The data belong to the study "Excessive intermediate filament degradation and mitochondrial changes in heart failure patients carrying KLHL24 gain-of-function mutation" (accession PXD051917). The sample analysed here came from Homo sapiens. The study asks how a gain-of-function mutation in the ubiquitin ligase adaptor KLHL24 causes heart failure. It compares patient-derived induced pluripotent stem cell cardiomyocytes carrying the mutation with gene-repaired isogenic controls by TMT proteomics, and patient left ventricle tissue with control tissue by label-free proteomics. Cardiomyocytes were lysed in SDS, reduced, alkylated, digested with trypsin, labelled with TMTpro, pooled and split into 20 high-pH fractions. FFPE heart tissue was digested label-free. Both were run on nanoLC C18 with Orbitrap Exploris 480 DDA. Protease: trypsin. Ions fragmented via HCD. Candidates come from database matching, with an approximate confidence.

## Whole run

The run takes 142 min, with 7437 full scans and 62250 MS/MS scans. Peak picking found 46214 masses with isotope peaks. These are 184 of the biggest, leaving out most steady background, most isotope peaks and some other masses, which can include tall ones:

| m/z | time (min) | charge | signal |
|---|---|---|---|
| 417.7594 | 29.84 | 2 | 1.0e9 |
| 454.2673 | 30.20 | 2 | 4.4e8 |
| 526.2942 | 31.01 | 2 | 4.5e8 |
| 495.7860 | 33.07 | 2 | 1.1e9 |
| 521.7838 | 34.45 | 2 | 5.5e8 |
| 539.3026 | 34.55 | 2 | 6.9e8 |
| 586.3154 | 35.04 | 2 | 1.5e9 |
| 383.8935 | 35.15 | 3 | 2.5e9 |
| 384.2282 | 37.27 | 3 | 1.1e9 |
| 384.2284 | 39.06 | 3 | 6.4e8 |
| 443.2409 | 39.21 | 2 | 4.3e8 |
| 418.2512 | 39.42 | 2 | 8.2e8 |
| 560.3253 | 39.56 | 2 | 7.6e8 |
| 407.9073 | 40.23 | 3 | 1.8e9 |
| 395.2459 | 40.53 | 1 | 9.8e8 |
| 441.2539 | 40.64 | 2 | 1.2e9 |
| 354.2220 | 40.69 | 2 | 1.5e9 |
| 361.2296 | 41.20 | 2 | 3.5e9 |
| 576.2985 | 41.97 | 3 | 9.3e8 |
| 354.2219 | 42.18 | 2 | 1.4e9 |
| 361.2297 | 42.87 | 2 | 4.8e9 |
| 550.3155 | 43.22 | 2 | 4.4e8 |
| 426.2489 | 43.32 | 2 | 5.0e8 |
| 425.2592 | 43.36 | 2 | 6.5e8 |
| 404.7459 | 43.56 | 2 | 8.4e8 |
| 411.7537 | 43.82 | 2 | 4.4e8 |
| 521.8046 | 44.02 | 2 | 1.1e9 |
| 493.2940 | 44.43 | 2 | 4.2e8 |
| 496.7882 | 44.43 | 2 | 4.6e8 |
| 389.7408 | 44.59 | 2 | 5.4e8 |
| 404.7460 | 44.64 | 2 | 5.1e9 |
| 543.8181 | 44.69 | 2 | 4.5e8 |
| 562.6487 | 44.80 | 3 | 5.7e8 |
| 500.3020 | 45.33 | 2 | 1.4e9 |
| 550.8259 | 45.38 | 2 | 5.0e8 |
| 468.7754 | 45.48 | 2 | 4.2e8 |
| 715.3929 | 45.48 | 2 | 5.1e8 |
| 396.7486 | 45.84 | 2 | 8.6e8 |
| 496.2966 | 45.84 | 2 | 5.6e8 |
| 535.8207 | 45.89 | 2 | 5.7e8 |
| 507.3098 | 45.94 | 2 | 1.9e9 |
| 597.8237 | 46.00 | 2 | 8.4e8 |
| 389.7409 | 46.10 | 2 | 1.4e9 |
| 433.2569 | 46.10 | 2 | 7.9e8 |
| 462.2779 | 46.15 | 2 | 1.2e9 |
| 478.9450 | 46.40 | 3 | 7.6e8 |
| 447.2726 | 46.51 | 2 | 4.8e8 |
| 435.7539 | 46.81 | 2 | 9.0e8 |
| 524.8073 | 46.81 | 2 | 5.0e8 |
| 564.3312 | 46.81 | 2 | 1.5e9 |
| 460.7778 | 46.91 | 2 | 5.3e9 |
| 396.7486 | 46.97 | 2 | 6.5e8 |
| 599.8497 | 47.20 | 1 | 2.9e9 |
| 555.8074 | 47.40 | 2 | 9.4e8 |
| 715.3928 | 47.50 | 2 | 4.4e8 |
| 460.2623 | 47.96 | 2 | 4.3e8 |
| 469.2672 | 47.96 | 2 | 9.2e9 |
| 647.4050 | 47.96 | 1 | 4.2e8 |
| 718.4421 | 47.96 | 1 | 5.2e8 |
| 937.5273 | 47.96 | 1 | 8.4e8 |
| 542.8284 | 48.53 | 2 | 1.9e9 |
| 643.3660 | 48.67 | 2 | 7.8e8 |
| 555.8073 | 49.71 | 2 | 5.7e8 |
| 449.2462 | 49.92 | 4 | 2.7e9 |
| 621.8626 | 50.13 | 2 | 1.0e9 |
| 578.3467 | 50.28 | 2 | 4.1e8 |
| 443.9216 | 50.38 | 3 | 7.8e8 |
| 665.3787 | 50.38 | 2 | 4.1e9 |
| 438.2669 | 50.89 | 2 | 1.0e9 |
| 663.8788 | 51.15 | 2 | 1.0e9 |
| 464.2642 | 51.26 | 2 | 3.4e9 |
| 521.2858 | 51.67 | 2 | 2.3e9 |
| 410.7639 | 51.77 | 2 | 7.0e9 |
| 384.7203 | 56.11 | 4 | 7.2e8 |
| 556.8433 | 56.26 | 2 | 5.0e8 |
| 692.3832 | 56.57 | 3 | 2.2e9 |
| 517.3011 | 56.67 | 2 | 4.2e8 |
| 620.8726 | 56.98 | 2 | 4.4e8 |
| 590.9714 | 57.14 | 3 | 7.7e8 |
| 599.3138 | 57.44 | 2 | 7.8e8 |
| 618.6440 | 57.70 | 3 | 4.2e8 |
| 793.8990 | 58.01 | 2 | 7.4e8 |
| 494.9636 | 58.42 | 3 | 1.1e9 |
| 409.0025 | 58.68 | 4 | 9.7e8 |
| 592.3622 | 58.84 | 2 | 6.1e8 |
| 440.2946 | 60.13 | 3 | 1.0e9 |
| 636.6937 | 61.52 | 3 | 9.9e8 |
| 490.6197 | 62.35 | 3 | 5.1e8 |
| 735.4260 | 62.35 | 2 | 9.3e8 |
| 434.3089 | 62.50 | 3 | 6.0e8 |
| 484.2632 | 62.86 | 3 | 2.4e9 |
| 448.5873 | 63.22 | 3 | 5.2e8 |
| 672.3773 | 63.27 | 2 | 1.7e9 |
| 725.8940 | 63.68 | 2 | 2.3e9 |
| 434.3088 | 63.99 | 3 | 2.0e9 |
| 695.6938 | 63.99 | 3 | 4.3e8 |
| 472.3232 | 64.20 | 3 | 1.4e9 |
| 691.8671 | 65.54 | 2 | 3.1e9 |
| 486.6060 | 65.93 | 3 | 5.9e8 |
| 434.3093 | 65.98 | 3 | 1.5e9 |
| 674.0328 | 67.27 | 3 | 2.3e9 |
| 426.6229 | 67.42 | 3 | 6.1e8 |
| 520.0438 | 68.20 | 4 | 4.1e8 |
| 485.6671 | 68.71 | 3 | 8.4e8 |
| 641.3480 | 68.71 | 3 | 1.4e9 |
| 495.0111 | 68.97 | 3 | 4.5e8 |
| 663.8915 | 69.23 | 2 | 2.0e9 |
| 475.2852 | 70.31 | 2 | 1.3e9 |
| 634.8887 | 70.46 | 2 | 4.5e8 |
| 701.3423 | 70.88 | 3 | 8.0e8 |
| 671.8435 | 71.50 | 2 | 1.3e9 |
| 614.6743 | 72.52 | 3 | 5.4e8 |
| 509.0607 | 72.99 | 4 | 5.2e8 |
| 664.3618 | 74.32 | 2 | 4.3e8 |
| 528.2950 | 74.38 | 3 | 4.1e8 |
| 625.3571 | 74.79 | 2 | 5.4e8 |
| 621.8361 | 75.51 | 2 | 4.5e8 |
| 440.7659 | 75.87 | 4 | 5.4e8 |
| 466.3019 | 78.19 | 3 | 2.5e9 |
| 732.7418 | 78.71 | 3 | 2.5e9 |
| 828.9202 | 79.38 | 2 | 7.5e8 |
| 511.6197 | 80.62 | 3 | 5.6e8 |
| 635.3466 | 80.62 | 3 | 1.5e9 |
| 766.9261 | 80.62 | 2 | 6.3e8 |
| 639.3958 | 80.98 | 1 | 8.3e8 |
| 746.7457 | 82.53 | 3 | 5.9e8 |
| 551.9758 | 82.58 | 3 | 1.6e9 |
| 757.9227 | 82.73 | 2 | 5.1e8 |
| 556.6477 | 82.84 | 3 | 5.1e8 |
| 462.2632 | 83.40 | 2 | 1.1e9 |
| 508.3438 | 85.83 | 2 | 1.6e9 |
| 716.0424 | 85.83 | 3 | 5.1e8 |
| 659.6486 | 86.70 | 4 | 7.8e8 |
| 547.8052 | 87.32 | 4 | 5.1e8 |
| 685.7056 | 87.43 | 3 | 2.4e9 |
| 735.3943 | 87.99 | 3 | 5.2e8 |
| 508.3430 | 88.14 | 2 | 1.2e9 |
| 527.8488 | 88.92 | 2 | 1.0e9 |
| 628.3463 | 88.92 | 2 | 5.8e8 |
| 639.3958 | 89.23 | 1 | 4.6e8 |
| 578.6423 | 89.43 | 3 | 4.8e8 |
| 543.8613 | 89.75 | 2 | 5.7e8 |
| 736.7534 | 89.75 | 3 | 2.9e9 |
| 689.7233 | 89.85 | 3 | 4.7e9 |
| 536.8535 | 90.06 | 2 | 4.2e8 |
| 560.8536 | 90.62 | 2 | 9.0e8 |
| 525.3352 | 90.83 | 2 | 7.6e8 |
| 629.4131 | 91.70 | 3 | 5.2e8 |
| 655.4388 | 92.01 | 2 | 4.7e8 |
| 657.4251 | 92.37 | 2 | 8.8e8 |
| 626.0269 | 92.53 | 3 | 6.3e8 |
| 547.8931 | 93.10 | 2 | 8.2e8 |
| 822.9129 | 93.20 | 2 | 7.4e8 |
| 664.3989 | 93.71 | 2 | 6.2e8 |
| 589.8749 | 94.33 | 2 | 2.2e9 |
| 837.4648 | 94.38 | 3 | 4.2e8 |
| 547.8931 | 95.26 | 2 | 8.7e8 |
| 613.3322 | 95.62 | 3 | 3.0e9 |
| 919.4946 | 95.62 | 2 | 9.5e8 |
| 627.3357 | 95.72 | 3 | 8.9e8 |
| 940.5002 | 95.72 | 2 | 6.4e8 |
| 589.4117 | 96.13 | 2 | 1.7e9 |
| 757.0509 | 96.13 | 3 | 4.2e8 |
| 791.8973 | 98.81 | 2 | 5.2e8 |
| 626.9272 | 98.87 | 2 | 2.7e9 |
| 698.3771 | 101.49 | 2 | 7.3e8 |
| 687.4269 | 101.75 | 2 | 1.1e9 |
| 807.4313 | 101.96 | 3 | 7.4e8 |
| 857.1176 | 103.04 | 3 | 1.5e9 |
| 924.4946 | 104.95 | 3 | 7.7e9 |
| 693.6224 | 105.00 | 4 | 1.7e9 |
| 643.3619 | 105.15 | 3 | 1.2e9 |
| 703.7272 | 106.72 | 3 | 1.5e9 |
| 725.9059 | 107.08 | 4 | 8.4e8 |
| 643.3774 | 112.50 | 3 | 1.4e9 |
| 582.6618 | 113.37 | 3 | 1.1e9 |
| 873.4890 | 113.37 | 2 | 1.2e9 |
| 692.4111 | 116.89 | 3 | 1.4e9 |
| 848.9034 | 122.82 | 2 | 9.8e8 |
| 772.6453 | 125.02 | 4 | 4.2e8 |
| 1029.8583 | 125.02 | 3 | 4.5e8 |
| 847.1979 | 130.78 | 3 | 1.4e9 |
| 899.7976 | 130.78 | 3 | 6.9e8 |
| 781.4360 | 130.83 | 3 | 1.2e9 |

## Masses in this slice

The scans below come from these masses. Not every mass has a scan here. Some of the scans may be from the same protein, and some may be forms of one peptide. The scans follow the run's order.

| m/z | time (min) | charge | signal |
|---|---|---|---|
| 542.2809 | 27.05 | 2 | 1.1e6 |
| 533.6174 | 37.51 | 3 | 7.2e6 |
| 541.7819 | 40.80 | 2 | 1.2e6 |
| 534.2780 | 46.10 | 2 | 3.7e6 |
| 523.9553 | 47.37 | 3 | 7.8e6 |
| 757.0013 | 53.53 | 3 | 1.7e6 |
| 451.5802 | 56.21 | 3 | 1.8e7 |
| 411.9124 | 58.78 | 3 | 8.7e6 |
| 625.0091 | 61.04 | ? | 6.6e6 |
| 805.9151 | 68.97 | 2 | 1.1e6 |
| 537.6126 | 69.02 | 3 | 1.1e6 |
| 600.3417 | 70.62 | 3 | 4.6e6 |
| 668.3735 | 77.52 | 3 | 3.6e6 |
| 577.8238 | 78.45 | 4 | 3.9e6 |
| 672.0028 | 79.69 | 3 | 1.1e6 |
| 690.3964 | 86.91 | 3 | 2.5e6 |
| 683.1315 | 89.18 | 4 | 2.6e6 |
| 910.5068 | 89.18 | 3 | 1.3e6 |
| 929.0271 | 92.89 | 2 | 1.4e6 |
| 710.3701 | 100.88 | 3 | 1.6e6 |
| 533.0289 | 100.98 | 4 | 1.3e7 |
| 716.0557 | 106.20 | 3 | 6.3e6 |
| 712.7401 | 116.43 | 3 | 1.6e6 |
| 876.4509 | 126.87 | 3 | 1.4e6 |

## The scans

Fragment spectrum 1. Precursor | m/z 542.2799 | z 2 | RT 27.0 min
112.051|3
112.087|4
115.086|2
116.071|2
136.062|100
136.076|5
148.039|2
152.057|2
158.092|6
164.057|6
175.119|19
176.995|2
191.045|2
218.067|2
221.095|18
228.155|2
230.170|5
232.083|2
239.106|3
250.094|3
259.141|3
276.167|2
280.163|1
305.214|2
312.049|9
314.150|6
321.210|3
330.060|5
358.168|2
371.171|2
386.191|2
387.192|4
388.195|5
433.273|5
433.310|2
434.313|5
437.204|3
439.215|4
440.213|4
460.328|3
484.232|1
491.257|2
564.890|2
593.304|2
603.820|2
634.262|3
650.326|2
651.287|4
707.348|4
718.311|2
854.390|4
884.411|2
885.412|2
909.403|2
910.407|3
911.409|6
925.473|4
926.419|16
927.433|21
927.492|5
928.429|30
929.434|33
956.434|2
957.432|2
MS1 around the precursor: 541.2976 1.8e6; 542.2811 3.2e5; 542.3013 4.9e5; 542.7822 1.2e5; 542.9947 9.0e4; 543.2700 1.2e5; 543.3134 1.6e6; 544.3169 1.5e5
ID: [+304.2071]-QC[+57.0215]GGTTR
Confidence: 0.90
From: Amine oxidase [flavin-containing] B (MAOB, P27338) (or a close relative)
Peak labels:
* 112.087 = immonium R-NH3
* 158.092 = y1-NH3
* 175.119 = y1
* 259.141 = y2-NH3
* 276.167 = y2
* 305.214 = cleaved tag
* 433.273 = b1
* 491.257 = y5
* 593.304 = b2
* 634.262 = y6-NH3
* 650.326 = b3
* 651.287 = y6
* 707.348 = b4

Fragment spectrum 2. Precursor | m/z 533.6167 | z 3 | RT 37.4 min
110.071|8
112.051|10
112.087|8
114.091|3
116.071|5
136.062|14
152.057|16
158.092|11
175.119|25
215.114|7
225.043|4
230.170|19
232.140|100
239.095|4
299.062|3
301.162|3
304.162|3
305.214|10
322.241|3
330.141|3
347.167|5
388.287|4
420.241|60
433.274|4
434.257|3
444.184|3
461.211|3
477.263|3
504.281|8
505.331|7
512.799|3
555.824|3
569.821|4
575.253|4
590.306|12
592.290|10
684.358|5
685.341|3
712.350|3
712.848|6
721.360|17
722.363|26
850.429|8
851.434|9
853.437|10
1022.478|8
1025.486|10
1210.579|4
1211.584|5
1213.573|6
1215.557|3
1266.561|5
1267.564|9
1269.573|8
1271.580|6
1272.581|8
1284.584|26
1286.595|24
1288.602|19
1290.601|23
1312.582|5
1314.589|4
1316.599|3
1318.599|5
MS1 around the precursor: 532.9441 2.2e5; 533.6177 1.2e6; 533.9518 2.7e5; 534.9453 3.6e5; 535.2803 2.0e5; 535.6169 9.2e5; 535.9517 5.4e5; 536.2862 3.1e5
ID: [+304.2071]-DGDK[+304.2071]NNDGR
Confidence: 0.99
From: Troponin C, slow skeletal and cardiac muscles (TNNC1, P63316) (or a close relative)
Peak labels:
* 112.087 = immonium R-NH3
* 158.092 = y1-NH3
* 175.119 = y1
* 215.114 = y2-NH3
* 232.140 = y2
* 305.214 = cleaved tag
* 330.141 = y3-NH3
* 347.167 = y3
* 420.241 = b1
* 444.184 = y4-NH3
* 461.211 = y4
* 477.263 = b2
* 504.281 = y6^2
* 512.799 = b4^2
* 569.821 = b5^2
* 575.253 = y5
* 590.306 = y8^2
* 592.290 = b3
* 684.358 = b7^2

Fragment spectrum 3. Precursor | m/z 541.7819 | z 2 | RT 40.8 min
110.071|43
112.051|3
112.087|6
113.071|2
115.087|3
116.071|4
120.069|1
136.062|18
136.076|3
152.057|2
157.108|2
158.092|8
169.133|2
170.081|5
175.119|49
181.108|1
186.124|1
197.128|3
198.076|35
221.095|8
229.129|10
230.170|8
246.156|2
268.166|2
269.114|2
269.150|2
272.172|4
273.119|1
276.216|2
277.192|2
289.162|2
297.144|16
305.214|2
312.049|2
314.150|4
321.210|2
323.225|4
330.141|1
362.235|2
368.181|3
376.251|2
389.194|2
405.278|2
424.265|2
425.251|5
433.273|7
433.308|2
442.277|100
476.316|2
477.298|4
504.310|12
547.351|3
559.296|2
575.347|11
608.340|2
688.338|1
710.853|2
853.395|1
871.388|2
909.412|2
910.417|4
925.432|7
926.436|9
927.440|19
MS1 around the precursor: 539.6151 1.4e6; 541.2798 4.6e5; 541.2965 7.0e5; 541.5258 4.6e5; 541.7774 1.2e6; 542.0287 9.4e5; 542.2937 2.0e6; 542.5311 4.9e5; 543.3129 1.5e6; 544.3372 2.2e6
ID: [+304.2071]-ATMQGDR
Confidence: 0.40
From: Activity-dependent neuroprotector homeobox protein (ADNP, Q9H2P0), if the peptide is right
Peak labels:
* 112.087 = immonium R-NH3
* 157.108 = y1-H2O
* 158.092 = y1-NH3
* 175.119 = y1
* 273.119 = y2-NH3
* 305.214 = cleaved tag
* 330.141 = y3-NH3
* 376.251 = b1
* 477.298 = b2
* 608.340 = b3

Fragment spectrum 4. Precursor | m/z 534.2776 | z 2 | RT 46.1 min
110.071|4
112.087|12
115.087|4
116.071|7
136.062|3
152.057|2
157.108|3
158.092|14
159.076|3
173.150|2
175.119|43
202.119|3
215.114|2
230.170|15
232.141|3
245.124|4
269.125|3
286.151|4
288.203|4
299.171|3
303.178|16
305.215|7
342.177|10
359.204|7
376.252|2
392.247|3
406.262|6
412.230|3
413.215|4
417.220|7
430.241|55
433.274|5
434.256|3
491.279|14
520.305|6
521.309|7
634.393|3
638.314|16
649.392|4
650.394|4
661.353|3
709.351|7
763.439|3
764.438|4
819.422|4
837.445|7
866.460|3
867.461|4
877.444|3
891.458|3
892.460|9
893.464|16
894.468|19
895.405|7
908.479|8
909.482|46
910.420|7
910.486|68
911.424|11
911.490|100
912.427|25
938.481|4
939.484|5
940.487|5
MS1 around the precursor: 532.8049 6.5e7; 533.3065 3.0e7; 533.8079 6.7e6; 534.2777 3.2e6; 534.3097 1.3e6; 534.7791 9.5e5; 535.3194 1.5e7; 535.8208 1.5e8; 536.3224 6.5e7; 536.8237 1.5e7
ID: [+304.2071]-SMDAPSR
Confidence: 0.90
From: U2 snRNP-associated SURP motif-containing protein (U2SURP, O15042)
Peak labels:
* 112.087 = immonium R-NH3
* 157.108 = y1-H2O
* 158.092 = y1-NH3
* 175.119 = y1
* 245.124 = y2-NH3
* 305.215 = cleaved tag
* 342.177 = y3-NH3
* 359.204 = y3
* 392.247 = b1
* 412.230 = y4-H2O
* 413.215 = y4-NH3
* 430.241 = y4
* 638.314 = b3
* 709.351 = b4

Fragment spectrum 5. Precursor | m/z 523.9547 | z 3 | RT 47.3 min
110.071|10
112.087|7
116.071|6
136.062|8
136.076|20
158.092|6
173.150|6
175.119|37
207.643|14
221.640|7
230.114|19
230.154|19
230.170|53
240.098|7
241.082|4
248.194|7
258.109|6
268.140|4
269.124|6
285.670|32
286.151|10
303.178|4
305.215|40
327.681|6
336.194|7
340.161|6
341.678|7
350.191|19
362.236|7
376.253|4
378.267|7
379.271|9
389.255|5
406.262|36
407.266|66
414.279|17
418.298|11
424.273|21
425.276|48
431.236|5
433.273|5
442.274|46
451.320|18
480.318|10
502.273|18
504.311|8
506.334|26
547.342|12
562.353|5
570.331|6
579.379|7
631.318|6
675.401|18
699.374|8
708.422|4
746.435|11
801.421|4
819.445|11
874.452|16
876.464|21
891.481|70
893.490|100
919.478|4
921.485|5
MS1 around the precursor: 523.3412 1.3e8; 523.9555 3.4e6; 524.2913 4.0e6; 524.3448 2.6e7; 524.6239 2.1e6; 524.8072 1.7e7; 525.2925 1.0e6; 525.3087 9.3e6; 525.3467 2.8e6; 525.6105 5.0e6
ID: [+304.2071]-HQEYEQK[+304.2071]
Confidence: 0.99
From: CCR4-NOT transcription complex subunit 4 (CNOT4, O95628)
Peak labels:
* 110.071 = immonium H
* 136.076 = immonium Y
* 221.640 = b1^2
* 285.670 = b2^2
* 305.215 = cleaved tag
* 341.678 = b3-NH3^2
* 350.191 = b3^2
* 414.279 = a1
* 442.274 = b1
* 451.320 = y1
* 562.353 = y2-NH3
* 570.331 = b2
* 579.379 = y2
* 699.374 = b3
* 708.422 = y3

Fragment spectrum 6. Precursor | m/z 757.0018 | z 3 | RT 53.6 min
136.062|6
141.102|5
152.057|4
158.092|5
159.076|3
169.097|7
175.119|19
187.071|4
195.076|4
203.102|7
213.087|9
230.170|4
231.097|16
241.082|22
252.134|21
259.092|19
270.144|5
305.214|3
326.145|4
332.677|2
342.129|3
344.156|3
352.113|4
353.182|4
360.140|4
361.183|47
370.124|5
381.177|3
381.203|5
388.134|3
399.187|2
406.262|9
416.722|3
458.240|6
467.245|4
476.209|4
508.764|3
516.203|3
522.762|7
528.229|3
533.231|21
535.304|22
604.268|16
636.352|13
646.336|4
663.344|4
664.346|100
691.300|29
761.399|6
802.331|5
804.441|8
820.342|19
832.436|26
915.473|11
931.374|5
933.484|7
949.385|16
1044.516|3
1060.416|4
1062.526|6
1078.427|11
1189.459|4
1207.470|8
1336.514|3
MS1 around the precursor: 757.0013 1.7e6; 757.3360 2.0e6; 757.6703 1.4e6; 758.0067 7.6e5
ID: [+304.2071]-TEEPATEEEEESAGDGER
Confidence: 0.99
From: Striatin-interacting protein 2 (STRIP2, Q9ULQ0)
Peak labels:
* 141.102 = internal PA-CO
* 158.092 = y1-NH3
* 159.076 = internal SA
* 169.097 = internal PA
* 175.119 = y1
* 187.071 = internal GE
* 203.102 = internal TE-CO
* 213.087 = internal TE-H2O
* 231.097 = internal TE
* 241.082 = internal EE-H2O
* 252.134 = internal PAT-H2O
* 259.092 = internal EE
* 270.144 = internal PAT
* 305.214 = cleaved tag
* 342.129 = internal TEE-H2O
* 344.156 = y3-NH3
* 360.140 = internal TEE
* 361.183 = y3
* 370.124 = internal EEE-H2O
* 388.134 = internal EEE
* 399.187 = internal EPAT
* 406.262 = b1
* 476.209 = y4
* 516.203 = y5-NH3
* 528.229 = internal PATEE
* 533.231 = y5
* 535.304 = b2
* 604.268 = y6
* 636.352 = a3
* 646.336 = b3-H2O
* 664.346 = b3
* 691.300 = y7
* 761.399 = b4
* 802.331 = y8-H2O
* 804.441 = a5
* 820.342 = y8
* 832.436 = b5
* 915.473 = b6-H2O
* 931.374 = y9-H2O
* 933.484 = b6
* 949.385 = y9
* 1044.516 = b7-H2O
* 1060.416 = y10-H2O
* 1062.526 = b7
* 1078.427 = y10
* 1189.459 = y11-H2O
* 1207.470 = y11
* 1336.514 = y12

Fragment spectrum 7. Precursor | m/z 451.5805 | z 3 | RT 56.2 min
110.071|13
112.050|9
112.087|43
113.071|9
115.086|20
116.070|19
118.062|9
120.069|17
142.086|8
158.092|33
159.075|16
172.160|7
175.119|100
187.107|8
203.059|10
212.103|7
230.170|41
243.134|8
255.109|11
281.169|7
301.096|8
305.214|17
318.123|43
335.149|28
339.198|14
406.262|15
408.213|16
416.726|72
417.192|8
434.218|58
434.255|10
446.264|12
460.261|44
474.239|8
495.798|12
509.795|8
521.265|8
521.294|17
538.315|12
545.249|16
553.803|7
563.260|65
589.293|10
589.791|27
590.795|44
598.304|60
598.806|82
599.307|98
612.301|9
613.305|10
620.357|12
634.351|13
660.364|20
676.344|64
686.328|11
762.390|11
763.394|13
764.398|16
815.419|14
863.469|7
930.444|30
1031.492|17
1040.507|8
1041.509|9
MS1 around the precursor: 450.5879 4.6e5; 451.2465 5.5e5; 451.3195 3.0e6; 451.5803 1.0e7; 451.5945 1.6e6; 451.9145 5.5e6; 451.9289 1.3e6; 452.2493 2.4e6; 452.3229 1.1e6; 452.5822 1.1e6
ID: [+304.2071]-TDRLEVC[+57.0215]R
Confidence: 0.99
From: Muscleblind-like protein 1 (MBNL1, Q9NR56)
Peak labels:
* 112.087 = immonium R-NH3
* 158.092 = y1-NH3
* 175.119 = y1
* 243.134 = internal LE
* 305.214 = cleaved tag
* 318.123 = y2-NH3
* 335.149 = y2
* 339.198 = b3^2
* 406.262 = b1
* 408.213 = y6-NH3^2
* 416.726 = y6^2
* 417.192 = y3-NH3
* 434.218 = y3
* 460.261 = b5^2
* 474.239 = y7^2
* 509.795 = b6^2
* 521.294 = b2
* 545.249 = y4-H2O
* 563.260 = y4
* 660.364 = b3-NH3
* 676.344 = y5
* 815.419 = y6-NH3
* 930.444 = y7-NH3

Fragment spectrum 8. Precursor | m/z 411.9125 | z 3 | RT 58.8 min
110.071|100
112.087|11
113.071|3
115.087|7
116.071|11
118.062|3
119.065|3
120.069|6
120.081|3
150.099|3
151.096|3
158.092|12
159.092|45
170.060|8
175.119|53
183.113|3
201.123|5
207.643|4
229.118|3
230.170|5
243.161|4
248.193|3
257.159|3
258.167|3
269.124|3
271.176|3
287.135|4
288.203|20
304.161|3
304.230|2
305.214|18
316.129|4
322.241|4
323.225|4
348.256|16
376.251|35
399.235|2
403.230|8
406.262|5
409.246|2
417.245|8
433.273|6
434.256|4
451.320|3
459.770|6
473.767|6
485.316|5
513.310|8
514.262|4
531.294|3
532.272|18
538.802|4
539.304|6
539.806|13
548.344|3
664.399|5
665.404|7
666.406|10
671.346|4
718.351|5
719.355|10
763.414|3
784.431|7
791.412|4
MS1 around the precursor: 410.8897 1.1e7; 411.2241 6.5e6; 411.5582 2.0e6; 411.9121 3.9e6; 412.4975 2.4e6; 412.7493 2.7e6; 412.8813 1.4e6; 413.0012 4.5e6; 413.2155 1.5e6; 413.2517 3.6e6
ID: [+304.2071]-QLRDELR
Confidence: 0.98
From: Transcriptional repressor p66-beta (GATAD2B, Q8WXI9)
Peak labels:
* 112.087 = immonium R-NH3
* 158.092 = y1-NH3
* 175.119 = y1
* 271.176 = y2-NH3
* 288.203 = y2
* 305.214 = cleaved tag
* 399.235 = y3-H2O
* 409.246 = b4^2
* 417.245 = y3
* 433.273 = b1
* 473.767 = b5^2
* 514.262 = y4-H2O
* 532.272 = y4
* 671.346 = y5-NH3
* 784.431 = y6-NH3

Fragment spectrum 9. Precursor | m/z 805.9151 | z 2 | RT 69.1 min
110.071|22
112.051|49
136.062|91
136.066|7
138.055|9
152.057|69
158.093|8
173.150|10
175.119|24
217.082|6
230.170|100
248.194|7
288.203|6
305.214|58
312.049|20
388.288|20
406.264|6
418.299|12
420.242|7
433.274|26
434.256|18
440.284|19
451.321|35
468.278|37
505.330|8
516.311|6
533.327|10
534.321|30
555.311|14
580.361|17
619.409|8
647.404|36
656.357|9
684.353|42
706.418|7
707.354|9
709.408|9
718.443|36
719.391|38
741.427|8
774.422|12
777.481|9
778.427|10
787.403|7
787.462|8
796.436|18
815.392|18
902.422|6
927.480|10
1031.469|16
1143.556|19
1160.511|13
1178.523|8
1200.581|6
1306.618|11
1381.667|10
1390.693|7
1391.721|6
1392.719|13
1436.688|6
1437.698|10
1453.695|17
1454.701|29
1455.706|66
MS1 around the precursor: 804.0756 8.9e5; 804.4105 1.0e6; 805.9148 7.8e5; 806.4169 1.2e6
ID: [+304.2071]-YSEMSEEK[+304.2071]
Confidence: 0.99
From: U2 snRNP-associated SURP motif-containing protein (U2SURP, O15042)
Peak labels:
* 305.214 = cleaved tag
* 440.284 = a1
* 451.321 = y1
* 468.278 = b1
* 555.311 = b2
* 580.361 = y2
* 656.357 = a3
* 684.353 = b3
* 709.408 = y3
* 778.427 = y4-H2O
* 787.403 = a4
* 796.436 = y4
* 815.392 = b4
* 902.422 = b5
* 927.480 = y5
* 1031.469 = b6
* 1143.556 = y7
* 1160.511 = b7

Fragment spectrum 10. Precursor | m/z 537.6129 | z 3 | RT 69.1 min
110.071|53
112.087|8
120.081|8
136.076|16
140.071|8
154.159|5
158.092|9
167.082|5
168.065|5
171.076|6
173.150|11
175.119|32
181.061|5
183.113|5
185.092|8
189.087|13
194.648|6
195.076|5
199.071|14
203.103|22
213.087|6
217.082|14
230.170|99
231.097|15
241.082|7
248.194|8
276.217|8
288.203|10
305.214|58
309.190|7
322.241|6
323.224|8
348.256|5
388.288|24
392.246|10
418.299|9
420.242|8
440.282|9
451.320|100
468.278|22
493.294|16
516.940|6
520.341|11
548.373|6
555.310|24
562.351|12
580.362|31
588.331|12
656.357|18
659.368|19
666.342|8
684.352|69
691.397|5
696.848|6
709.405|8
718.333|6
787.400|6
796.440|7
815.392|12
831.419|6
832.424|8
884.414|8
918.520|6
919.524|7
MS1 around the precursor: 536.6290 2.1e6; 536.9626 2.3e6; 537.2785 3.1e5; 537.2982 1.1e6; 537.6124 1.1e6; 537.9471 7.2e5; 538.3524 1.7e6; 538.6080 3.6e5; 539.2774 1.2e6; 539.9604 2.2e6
The same neutral mass as scan 9, in a different charge state and at about the same time. Shared peaks include scan 9's b1, b2, b3, b4, y1, y2, y3 and y4.
ID: [+304.2071]-YSEMSEEK[+304.2071]
Confidence: 0.99
From: U2 snRNP-associated SURP motif-containing protein (U2SURP, O15042)
Peak labels:
* 136.076 = immonium Y
* 305.214 = cleaved tag
* 440.282 = a1
* 451.320 = y1
* 468.278 = b1
* 555.310 = b2
* 562.351 = y2-H2O
* 580.362 = y2
* 656.357 = a3
* 666.342 = b3-H2O
* 684.352 = b3
* 691.397 = y3-H2O
* 709.405 = y3
* 787.400 = a4
* 796.440 = y4
* 815.392 = b4
* 884.414 = b5-H2O

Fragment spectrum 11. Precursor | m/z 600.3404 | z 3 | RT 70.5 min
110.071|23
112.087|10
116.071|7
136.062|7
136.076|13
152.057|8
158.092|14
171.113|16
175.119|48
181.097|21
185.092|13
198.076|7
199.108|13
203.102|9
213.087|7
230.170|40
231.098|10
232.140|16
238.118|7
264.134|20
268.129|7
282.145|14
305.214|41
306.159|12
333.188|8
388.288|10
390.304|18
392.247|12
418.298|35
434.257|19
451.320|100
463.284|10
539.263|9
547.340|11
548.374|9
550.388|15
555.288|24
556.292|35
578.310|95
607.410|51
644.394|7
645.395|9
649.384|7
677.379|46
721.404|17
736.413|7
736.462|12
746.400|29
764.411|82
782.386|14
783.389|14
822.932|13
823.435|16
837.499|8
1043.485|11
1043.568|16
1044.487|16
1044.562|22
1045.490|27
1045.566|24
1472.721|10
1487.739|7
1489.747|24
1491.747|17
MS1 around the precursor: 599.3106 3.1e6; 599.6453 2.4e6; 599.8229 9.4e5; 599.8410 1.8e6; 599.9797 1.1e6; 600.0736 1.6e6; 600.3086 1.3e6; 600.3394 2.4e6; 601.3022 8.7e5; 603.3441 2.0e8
ID: [+304.2071]-SADVSPTTEGVK[+304.2071]
Confidence: 0.99
From: Tripartite motif-containing protein 2 (TRIM2, Q9C040)
Peak labels:
* 305.214 = cleaved tag
* 392.247 = b1
* 451.320 = y1
* 463.284 = b2
* 550.388 = y2
* 578.310 = b3
* 607.410 = y3
* 649.384 = a4
* 677.379 = b4
* 736.413 = a5
* 746.400 = b5-H2O
* 764.411 = b5
* 837.499 = y5

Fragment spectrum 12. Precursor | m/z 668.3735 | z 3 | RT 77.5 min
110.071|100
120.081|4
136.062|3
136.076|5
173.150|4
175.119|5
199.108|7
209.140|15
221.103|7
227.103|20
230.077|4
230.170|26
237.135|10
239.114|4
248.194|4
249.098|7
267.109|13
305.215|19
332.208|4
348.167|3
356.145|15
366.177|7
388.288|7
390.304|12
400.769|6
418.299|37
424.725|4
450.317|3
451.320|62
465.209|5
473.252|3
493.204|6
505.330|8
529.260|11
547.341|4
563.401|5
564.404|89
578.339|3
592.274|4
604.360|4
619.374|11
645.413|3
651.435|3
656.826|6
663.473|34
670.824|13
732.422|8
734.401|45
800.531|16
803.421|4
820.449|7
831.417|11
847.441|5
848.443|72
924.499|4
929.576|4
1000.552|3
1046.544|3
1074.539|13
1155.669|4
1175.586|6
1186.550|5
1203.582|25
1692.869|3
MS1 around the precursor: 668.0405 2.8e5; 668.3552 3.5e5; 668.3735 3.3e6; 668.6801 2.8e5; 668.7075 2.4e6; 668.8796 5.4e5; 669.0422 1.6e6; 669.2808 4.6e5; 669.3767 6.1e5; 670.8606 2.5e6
ID: [+304.2071]-ISNDNPEEHVLK[+304.2071]
Confidence: 0.99
From: Activity-dependent neuroprotector homeobox protein (ADNP, Q9H2P0)
Peak labels:
* 110.071 = immonium H
* 199.108 = internal PE-CO
* 209.140 = internal HV-CO
* 227.103 = internal PE
* 230.077 = internal ND
* 237.135 = internal HV
* 239.114 = internal EH-CO
* 249.098 = internal EH-H2O
* 267.109 = internal EH
* 305.215 = cleaved tag
* 348.167 = internal EHV-H2O
* 356.145 = internal PEE
* 366.177 = internal EHV
* 390.304 = a1
* 400.769 = y4^2
* 418.299 = b1
* 451.320 = y1
* 493.204 = internal PEEH
* 505.330 = b2
* 564.404 = y2
* 578.339 = y7^2
* 592.274 = internal PEEHV
* 619.374 = b3
* 663.473 = y3
* 670.824 = b9^2
* 734.401 = b4
* 800.531 = y4
* 820.449 = a5
* 831.417 = b5-NH3
* 848.443 = b5
* 929.576 = y5
* 1046.544 = a7
* 1074.539 = b7
* 1155.669 = y7
* 1175.586 = a8
* 1186.550 = b8-NH3
* 1203.582 = b8

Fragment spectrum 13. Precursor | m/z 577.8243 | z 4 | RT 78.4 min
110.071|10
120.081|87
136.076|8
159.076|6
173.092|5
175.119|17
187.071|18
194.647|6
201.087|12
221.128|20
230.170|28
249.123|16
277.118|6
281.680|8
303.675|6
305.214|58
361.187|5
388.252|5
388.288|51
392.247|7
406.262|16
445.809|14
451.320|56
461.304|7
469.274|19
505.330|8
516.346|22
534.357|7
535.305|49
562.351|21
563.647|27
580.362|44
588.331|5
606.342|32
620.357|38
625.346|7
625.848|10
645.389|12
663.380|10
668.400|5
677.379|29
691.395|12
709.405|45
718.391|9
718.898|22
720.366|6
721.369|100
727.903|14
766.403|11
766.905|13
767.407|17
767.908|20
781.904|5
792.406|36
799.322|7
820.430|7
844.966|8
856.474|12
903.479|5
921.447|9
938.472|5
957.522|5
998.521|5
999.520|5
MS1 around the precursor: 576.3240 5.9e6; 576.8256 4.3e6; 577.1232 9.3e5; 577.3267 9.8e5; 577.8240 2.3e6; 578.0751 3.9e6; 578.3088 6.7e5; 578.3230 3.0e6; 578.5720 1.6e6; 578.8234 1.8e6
ID: [+304.2071]-SLDPADERDDVLAK[+304.2071]R
Confidence: 0.90
From: Transcriptional repressor p66-beta (GATAD2B, Q8WXI9)
Peak labels:
* 175.119 = y1
* 305.214 = cleaved tag
* 392.247 = b1
* 445.809 = y5^2
* 469.274 = y9^3
* 505.330 = b2
* 563.647 = y12^3
* 620.357 = b3
* 844.966 = y12^2
* 903.479 = b6

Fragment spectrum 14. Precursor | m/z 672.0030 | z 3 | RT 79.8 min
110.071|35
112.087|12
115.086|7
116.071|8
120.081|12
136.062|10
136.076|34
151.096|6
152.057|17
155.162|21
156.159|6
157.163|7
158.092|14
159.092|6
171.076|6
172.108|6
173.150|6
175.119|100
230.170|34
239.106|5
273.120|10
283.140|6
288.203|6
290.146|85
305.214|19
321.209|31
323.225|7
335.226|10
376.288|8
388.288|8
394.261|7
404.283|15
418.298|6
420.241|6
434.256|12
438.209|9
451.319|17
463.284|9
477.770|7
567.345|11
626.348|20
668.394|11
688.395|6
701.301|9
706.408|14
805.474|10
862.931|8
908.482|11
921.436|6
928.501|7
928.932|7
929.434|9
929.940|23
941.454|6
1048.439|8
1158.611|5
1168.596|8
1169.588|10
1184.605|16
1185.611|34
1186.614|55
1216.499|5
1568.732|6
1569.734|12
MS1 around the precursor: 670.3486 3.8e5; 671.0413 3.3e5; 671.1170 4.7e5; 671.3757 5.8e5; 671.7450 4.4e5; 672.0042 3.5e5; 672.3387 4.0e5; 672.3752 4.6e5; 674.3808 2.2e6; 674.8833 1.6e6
ID: [+304.2071]-VYTLNEDRQWDDR
Confidence: 0.99
From: Serine/threonine-protein phosphatase 4 regulatory subunit 3A (PPP4R3A, Q6IN85) (or a close relative)
Peak labels:
* 112.087 = immonium R-NH3
* 136.076 = immonium Y
* 158.092 = y1-NH3
* 159.092 = immonium W
* 175.119 = y1
* 273.120 = y2-NH3
* 290.146 = y2
* 305.214 = cleaved tag
* 376.288 = a1
* 404.283 = b1
* 438.209 = y6^2
* 567.345 = b2
* 668.394 = b3
* 701.301 = y5-H2O
* 862.931 = b11^2
* 1216.499 = y9-NH3

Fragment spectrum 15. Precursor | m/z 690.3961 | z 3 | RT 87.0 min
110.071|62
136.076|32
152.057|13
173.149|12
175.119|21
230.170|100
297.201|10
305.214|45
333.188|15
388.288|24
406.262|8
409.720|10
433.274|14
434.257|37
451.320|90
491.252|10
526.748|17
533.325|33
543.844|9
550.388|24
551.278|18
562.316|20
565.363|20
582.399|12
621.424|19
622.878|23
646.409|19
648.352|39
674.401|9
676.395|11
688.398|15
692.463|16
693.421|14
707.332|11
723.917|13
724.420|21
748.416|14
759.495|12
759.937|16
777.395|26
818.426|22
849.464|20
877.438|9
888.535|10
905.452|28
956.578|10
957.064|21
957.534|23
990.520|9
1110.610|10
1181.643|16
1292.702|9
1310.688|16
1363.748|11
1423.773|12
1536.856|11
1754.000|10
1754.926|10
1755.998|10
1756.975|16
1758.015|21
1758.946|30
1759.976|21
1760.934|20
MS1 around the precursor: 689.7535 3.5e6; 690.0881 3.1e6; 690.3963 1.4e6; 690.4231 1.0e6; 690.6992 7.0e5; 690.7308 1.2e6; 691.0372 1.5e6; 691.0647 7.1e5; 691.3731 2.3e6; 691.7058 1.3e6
ID: [+304.2071]-EVLLEASEETGK[+304.2071]R
Confidence: 0.99
From: Unconventional prefoldin RPB5 interactor 1 (URI1, O94763)
Peak labels:
* 175.119 = y1
* 305.214 = cleaved tag
* 406.262 = a1
* 434.257 = b1
* 533.325 = b2
* 646.409 = b3
* 759.495 = b4
* 888.535 = b5
* 1110.610 = y7
* 1181.643 = y8
* 1310.688 = y9
* 1423.773 = y10
* 1536.856 = y11
Likely co-fragmented peptide: [+304.2071]-EVDEQM[+15.9949]LNVQNK[+304.2071], charge 3, m/z 691.04; its peaks: y1 451.320, y2 565.363, b3 648.352, y3 693.421, b4 777.395, b5 905.452

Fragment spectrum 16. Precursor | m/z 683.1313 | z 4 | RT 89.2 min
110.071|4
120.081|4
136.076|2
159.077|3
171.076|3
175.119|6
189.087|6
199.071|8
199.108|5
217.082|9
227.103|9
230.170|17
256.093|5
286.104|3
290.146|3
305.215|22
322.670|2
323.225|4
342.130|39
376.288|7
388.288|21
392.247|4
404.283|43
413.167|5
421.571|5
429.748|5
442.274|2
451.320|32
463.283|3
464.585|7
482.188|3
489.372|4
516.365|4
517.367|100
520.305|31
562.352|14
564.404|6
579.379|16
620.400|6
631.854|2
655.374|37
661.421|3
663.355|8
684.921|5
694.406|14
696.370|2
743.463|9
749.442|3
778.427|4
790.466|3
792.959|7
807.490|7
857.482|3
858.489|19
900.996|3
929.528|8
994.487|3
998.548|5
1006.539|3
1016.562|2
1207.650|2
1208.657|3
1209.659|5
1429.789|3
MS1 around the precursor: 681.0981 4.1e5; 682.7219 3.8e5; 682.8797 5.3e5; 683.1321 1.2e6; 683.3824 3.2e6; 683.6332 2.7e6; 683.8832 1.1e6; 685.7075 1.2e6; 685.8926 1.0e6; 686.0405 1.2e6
ID: [+304.2071]-VIPEDASESEEK[+304.2071]LDQK[+304.2071]
Confidence: 0.99
From: Activity-dependent neuroprotector homeobox protein (ADNP, Q9H2P0)
Peak labels:
* 159.077 = internal AS
* 189.087 = internal SE-CO
* 199.071 = internal SE-H2O
* 199.108 = internal PE-CO
* 217.082 = internal SE
* 227.103 = internal PE
* 305.215 = cleaved tag
* 342.130 = internal PED
* 376.288 = a1
* 404.283 = b1
* 413.167 = internal PEDA
* 451.320 = y1
* 489.372 = a2
* 517.367 = b2
* 562.352 = y2-NH3
* 579.379 = y2
* 620.400 = y5^2
* 661.421 = internal K[+304.2071]LD
* 684.921 = y6^2
* 694.406 = y3
* 743.463 = b4
* 749.442 = y7^2
* 778.427 = internal SEEK[+304.2071]
* 790.466 = y4-NH3
* 792.959 = y8^2
* 807.490 = y4
* 857.482 = y9^2
* 858.489 = b5
* 900.996 = y10^2
* 929.528 = b6
* 998.548 = b7-H2O
* 1016.562 = b7

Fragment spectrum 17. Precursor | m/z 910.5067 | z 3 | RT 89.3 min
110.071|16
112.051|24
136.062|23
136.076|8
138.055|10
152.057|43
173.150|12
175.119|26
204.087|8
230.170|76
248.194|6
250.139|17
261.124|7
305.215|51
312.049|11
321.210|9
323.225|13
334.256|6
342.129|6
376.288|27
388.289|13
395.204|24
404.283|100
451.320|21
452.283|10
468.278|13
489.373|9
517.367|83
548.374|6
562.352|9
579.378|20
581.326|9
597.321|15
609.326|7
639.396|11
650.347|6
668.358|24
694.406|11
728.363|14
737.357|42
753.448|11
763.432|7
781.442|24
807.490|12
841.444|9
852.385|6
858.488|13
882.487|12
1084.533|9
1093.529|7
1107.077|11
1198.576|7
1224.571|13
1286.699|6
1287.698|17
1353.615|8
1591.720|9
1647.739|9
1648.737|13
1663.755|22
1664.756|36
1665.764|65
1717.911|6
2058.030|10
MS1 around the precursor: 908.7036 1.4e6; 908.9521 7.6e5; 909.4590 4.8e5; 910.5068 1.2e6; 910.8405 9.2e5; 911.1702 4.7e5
The same neutral mass as scan 16, in a different charge state and at about the same time. Shared peaks include that scan's b1, b2, b5, y1, y2, y3 and y4.
ID: [+304.2071]-VIPEDASESEEK[+304.2071]LDQK[+304.2071]
Confidence: 0.90
From: Activity-dependent neuroprotector homeobox protein (ADNP, Q9H2P0)
Peak labels:
* 305.215 = cleaved tag
* 342.129 = internal PED
* 376.288 = a1
* 404.283 = b1
* 451.320 = y1
* 489.373 = a2
* 517.367 = b2
* 562.352 = y2-NH3
* 579.378 = y2
* 694.406 = y3
* 807.490 = y4
* 858.488 = b5
* 1107.077 = y14^2

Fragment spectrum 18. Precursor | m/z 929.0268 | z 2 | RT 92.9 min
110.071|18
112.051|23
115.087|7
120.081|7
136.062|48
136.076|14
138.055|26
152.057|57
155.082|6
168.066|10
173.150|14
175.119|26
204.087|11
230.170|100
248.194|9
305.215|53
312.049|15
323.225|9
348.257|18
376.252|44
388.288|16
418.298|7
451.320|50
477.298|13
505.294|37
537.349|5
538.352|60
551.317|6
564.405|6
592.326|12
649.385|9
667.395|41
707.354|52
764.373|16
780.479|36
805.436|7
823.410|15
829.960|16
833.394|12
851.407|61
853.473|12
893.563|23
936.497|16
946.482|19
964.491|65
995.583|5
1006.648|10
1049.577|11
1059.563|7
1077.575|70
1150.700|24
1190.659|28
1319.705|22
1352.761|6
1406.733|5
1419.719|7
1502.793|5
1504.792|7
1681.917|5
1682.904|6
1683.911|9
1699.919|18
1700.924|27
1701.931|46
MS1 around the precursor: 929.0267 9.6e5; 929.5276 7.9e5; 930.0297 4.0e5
ID: [+304.2071]-AESDGSLLLESK[+304.2071]
Confidence: 0.99
From: Serine/threonine-protein phosphatase 4 regulatory subunit 3A (PPP4R3A, Q6IN85) (or a close relative)
Peak labels:
* 305.215 = cleaved tag
* 348.257 = a1
* 376.252 = b1
* 451.320 = y1
* 477.298 = a2
* 505.294 = b2
* 538.352 = y2
* 592.326 = b3
* 649.385 = y3-H2O
* 667.395 = y3
* 707.354 = b4
* 764.373 = b5
* 780.479 = y4
* 823.410 = a6
* 833.394 = b6-H2O
* 851.407 = b6
* 893.563 = y5
* 936.497 = a7
* 946.482 = b7-H2O
* 964.491 = b7
* 1006.648 = y6
* 1049.577 = a8
* 1059.563 = b8-H2O
* 1077.575 = b8
* 1150.700 = y8
* 1190.659 = b9
* 1319.705 = b10
* 1352.761 = y10
* 1406.733 = b11

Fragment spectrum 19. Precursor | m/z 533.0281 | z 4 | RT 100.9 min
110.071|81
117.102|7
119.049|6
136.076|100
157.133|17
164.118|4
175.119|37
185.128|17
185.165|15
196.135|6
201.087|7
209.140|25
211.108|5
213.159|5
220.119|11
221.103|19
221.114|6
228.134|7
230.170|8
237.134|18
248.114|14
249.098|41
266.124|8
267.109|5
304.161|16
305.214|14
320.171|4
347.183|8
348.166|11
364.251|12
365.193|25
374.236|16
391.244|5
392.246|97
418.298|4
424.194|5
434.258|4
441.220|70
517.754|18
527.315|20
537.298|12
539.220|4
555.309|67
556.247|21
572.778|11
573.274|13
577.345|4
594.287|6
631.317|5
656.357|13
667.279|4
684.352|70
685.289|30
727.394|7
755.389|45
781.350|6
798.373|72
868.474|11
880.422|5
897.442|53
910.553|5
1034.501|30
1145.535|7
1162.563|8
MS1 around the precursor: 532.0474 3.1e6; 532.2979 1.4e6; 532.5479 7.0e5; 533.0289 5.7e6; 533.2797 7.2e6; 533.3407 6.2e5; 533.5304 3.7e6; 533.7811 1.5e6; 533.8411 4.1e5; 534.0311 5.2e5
ID: [+304.2071]-SYEALVQHVIEDHER
Confidence: 0.99
From: Activity-dependent neuroprotector homeobox protein (ADNP, Q9H2P0)
Peak labels:
* 110.071 = immonium H
* 136.076 = immonium Y
* 157.133 = internal AL-CO
* 175.119 = y1
* 185.128 = internal AL
* 185.165 = internal LV-CO
* 201.087 = internal EA
* 209.140 = internal HV-CO
* 213.159 = internal LV
* 221.114 = y3^2
* 228.134 = internal VQ
* 237.134 = internal HV
* 249.098 = internal HE-H2O
* 266.124 = internal QH
* 267.109 = internal HE
* 304.161 = y2
* 305.214 = cleaved tag
* 364.251 = a1
* 365.193 = internal VQH
* 392.246 = b1
* 424.194 = y3-NH3
* 441.220 = y3
* 517.754 = y8^2
* 527.315 = a2
* 537.298 = b2-H2O
* 539.220 = y4-NH3
* 555.309 = b2
* 556.247 = y4
* 572.778 = y9-H2O^2
* 573.274 = y9-NH3^2
* 631.317 = y10^2
* 656.357 = a3
* 667.279 = y5-H2O
* 684.352 = b3
* 685.289 = y5
* 727.394 = a4
* 755.389 = b4
* 781.350 = y6-NH3
* 798.373 = y6
* 868.474 = b5
* 880.422 = y7-NH3
* 897.442 = y7
* 1034.501 = y8
* 1145.535 = y9-NH3
* 1162.563 = y9

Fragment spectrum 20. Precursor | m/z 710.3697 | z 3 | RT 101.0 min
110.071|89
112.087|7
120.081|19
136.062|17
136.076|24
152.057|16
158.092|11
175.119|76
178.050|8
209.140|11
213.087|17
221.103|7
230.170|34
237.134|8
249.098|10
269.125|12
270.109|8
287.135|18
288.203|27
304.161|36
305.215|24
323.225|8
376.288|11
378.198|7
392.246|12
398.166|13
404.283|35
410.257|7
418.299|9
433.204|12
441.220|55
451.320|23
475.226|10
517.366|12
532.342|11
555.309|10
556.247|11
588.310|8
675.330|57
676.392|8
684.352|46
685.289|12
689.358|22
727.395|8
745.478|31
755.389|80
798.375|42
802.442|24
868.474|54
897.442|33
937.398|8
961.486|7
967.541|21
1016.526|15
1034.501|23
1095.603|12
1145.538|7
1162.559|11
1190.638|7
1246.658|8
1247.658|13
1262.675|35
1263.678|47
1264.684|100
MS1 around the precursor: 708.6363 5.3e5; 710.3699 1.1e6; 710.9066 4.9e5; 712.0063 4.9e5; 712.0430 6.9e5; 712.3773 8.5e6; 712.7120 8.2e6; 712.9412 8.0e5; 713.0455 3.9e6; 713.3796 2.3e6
The same neutral mass as scan 19, at another charge and at about the same time. Recurring here: that scan's y2, y3, y4, y5, y6, y7, y8 and y9.
ID: [+304.2071]-SYEALVQHVIEDHER
Confidence: 0.99
From: Activity-dependent neuroprotector homeobox protein (ADNP, Q9H2P0)
Peak labels:
* 110.071 = immonium H
* 112.087 = immonium R-NH3
* 136.076 = immonium Y
* 158.092 = y1-NH3
* 175.119 = y1
* 209.140 = internal HV-CO
* 237.134 = internal HV
* 287.135 = y2-NH3
* 304.161 = y2
* 305.215 = cleaved tag
* 392.246 = b1
* 441.220 = y3
* 555.309 = b2
* 556.247 = y4
* 684.352 = b3
* 685.289 = y5
* 727.395 = a4
* 755.389 = b4
* 798.375 = y6
* 868.474 = b5
* 897.442 = y7
* 967.541 = b6
* 1034.501 = y8
* 1095.603 = b7
* 1145.538 = y9-NH3
* 1162.559 = y9
Likely co-fragmented peptide: [+304.2071]-VILDLEEER, charge 2, m/z 710.41; its peaks: y3 433.204, b2 517.366, y5 675.330, b4 745.478, y8 1016.526

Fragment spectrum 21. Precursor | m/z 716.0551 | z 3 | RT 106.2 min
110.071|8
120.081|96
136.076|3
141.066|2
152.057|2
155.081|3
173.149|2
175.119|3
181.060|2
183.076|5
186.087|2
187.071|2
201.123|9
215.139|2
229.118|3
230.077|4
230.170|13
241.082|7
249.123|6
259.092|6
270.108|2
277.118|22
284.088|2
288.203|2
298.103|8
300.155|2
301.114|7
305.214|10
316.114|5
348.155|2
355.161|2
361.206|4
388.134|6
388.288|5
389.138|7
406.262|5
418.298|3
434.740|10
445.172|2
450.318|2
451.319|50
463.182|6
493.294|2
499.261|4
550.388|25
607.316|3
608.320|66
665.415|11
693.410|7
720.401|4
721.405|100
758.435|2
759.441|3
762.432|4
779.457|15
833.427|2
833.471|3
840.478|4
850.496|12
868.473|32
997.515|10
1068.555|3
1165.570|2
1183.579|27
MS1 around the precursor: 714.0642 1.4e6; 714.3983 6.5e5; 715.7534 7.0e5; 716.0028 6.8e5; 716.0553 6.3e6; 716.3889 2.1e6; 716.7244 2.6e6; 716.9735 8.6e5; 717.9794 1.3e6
ID: [+304.2071]-TSDIFEADIANDVK[+304.2071]
Confidence: 0.99
From: Unconventional prefoldin RPB5 interactor 1 (URI1, O94763)
Peak labels:
* 120.081 = immonium F
* 186.087 = internal AN
* 187.071 = internal AD
* 201.123 = internal DI-CO
* 229.118 = internal DI
* 230.077 = internal ND
* 249.123 = internal FE-CO
* 277.118 = internal FE
* 298.103 = internal EAD-H2O
* 300.155 = internal ADI
* 301.114 = internal AND
* 305.214 = cleaved tag
* 316.114 = internal EAD
* 348.155 = internal FEA
* 406.262 = b1
* 451.319 = y1
* 463.182 = internal FEAD
* 493.294 = b2
* 550.388 = y2
* 608.320 = b3
* 665.415 = y3
* 693.410 = a4
* 721.405 = b4
* 762.432 = y4-NH3
* 779.457 = y4
* 833.471 = y5-NH3
* 840.478 = a5
* 850.496 = y5
* 868.473 = b5
* 997.515 = b6
* 1068.555 = b7
* 1165.570 = b8-H2O
* 1183.579 = b8

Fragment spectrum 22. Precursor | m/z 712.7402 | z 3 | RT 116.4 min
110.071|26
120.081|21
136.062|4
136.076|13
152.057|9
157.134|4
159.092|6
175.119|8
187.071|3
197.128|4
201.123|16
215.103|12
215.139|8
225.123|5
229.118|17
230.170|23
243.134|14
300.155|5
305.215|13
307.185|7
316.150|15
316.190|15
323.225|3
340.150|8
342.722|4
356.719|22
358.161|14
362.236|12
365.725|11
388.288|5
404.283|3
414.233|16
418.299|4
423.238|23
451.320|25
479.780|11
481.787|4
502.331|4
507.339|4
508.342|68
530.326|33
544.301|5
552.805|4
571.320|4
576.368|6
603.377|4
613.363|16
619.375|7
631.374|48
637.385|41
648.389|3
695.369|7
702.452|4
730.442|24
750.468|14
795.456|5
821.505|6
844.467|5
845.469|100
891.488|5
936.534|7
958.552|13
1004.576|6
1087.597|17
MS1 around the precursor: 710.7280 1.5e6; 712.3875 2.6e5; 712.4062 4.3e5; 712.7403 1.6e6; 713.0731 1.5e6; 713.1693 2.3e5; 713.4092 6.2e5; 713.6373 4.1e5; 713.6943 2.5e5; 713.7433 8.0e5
ID: [+304.2071]-GPATVDLELDALEGK[+304.2071]
Confidence: 0.99
From: Zinc finger and BTB domain-containing protein 10 (ZBTB10, Q96DT7)
Peak labels:
* 187.071 = internal DA
* 201.123 = internal TV
* 215.103 = internal VD
* 215.139 = internal LE-CO
* 225.123 = internal LE-H2O
* 229.118 = internal DL
* 243.134 = internal LE
* 300.155 = internal LDA
* 305.215 = cleaved tag
* 316.150 = internal TVD
* 340.150 = internal DLE-H2O
* 358.161 = internal DLE
* 362.236 = b1
* 451.320 = y1
* 502.331 = a3
* 508.342 = y2
* 530.326 = b3
* 603.377 = a4
* 613.363 = b4-H2O
* 619.375 = y3-H2O
* 631.374 = b4
* 637.385 = y3
* 695.369 = y10-NH3^2
* 702.452 = a5
* 730.442 = b5
* 750.468 = y4
* 821.505 = y5
* 845.469 = b6
* 936.534 = y6
* 958.552 = b7
* 1087.597 = b8

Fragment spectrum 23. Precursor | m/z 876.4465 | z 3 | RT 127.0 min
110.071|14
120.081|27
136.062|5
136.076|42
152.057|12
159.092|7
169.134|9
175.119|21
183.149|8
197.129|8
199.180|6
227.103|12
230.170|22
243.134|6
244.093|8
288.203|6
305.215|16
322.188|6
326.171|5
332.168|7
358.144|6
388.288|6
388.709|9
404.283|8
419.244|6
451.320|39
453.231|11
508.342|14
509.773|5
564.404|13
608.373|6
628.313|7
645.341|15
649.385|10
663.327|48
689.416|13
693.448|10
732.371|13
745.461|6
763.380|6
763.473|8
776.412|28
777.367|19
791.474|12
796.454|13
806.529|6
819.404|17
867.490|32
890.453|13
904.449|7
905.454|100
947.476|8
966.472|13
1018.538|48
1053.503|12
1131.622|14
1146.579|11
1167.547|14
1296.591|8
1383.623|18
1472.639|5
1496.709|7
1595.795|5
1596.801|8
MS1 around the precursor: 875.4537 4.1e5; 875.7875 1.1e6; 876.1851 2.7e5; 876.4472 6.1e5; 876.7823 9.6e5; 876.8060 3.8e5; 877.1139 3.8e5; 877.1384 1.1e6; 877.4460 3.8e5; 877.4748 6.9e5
ID: [+304.2071]-NEDIELILSENSFSSPEMLR
Confidence: 0.99
From: Dynein axonemal assembly factor 9 (DNAAF9, Q5TEA3)
Peak labels:
* 120.081 = immonium F
* 175.119 = y1
* 227.103 = internal PE
* 243.134 = internal IE
* 244.093 = internal EN
* 288.203 = y2
* 305.215 = cleaved tag
* 358.144 = internal PEM
* 419.244 = y3
* 628.313 = y5-NH3
* 645.341 = y5
* 663.327 = b3
* 732.371 = y6
* 776.412 = b4
* 819.404 = y7
* 905.454 = b5
* 966.472 = y8
* 1018.538 = b6
* 1053.503 = y9
* 1131.622 = b7
* 1167.547 = y10
* 1296.591 = y11
* 1383.623 = y12
* 1496.709 = y13

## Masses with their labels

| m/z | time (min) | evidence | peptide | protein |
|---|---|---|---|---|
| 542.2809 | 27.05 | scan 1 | [+304.2071]-QC[+57.0215]GGTTR | MAOB (or a close relative) |
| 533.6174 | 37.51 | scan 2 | [+304.2071]-DGDK[+304.2071]NNDGR | TNNC1 (or a close relative) |
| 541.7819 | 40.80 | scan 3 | [+304.2071]-ATMQGDR (only a guess) | ADNP, if the peptide is right |
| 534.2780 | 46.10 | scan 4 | [+304.2071]-SMDAPSR | U2SURP |
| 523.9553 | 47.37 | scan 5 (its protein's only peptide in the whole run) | [+304.2071]-HQEYEQK[+304.2071] | CNOT4 (rests on one peptide) |
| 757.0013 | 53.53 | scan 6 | [+304.2071]-TEEPATEEEEESAGDGER | STRIP2 |
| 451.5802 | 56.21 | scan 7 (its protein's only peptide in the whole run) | [+304.2071]-TDRLEVC[+57.0215]R | MBNL1 (rests on one peptide) |
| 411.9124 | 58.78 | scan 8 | [+304.2071]-QLRDELR | GATAD2B |
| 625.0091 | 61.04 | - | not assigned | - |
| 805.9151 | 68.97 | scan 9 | [+304.2071]-YSEMSEEK[+304.2071] | U2SURP |
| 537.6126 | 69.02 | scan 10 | [+304.2071]-YSEMSEEK[+304.2071] | U2SURP |
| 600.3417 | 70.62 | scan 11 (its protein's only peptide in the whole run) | [+304.2071]-SADVSPTTEGVK[+304.2071] | TRIM2 (rests on one peptide) |
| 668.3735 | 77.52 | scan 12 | [+304.2071]-ISNDNPEEHVLK[+304.2071] | ADNP |
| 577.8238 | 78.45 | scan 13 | [+304.2071]-SLDPADERDDVLAK[+304.2071]R | GATAD2B |
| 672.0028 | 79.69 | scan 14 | [+304.2071]-VYTLNEDRQWDDR | PPP4R3A (or a close relative) |
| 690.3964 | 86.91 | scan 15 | [+304.2071]-EVLLEASEETGK[+304.2071]R | URI1 |
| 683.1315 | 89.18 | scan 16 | [+304.2071]-VIPEDASESEEK[+304.2071]LDQK[+304.2071] | ADNP |
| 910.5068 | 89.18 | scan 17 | [+304.2071]-VIPEDASESEEK[+304.2071]LDQK[+304.2071] | ADNP |
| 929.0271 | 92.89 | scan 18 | [+304.2071]-AESDGSLLLESK[+304.2071] | PPP4R3A (or a close relative) |
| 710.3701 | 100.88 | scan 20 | [+304.2071]-SYEALVQHVIEDHER | ADNP |
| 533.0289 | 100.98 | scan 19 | [+304.2071]-SYEALVQHVIEDHER | ADNP |
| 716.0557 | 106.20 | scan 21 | [+304.2071]-TSDIFEADIANDVK[+304.2071] | URI1 |
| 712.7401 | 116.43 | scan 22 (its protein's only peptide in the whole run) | [+304.2071]-GPATVDLELDALEGK[+304.2071] | ZBTB10 (rests on one peptide) |
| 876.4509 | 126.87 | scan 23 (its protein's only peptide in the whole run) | [+304.2071]-NEDIELILSENSFSSPEMLR | DNAAF9 (rests on one peptide) |

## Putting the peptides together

- Scans 4, 9 and 10: 2 peptides of U2 snRNP-associated SURP motif-containing protein (U2SURP, O15042). These scans cover residues 244-250 and 833-840 of its 1029 residues.
- Scans 8 and 13: 2 peptides of Transcriptional repressor p66-beta (GATAD2B, Q8WXI9). These scans cover residues 17-31 and 168-174 of its 593 residues.
- Scans 12, 16, 17, 19 and 20: 3 peptides of Activity-dependent neuroprotector homeobox protein (ADNP, Q9H2P0). These scans cover residues 232-246 and 903-930 of its 1102 residues. Scan 3 may belong here too.
- Scans 14 and 18: 2 peptides of Serine/threonine-protein phosphatase 4 regulatory subunit 3A (PPP4R3A, Q6IN85). These scans cover residues 10-22 and 44-55 of its 833 residues. Each could also come from a close relative.
- Scans 15 and 21: 2 peptides of Unconventional prefoldin RPB5 interactor 1 (URI1, O94763). These scans cover residues 187-200 and 510-522 of its 535 residues.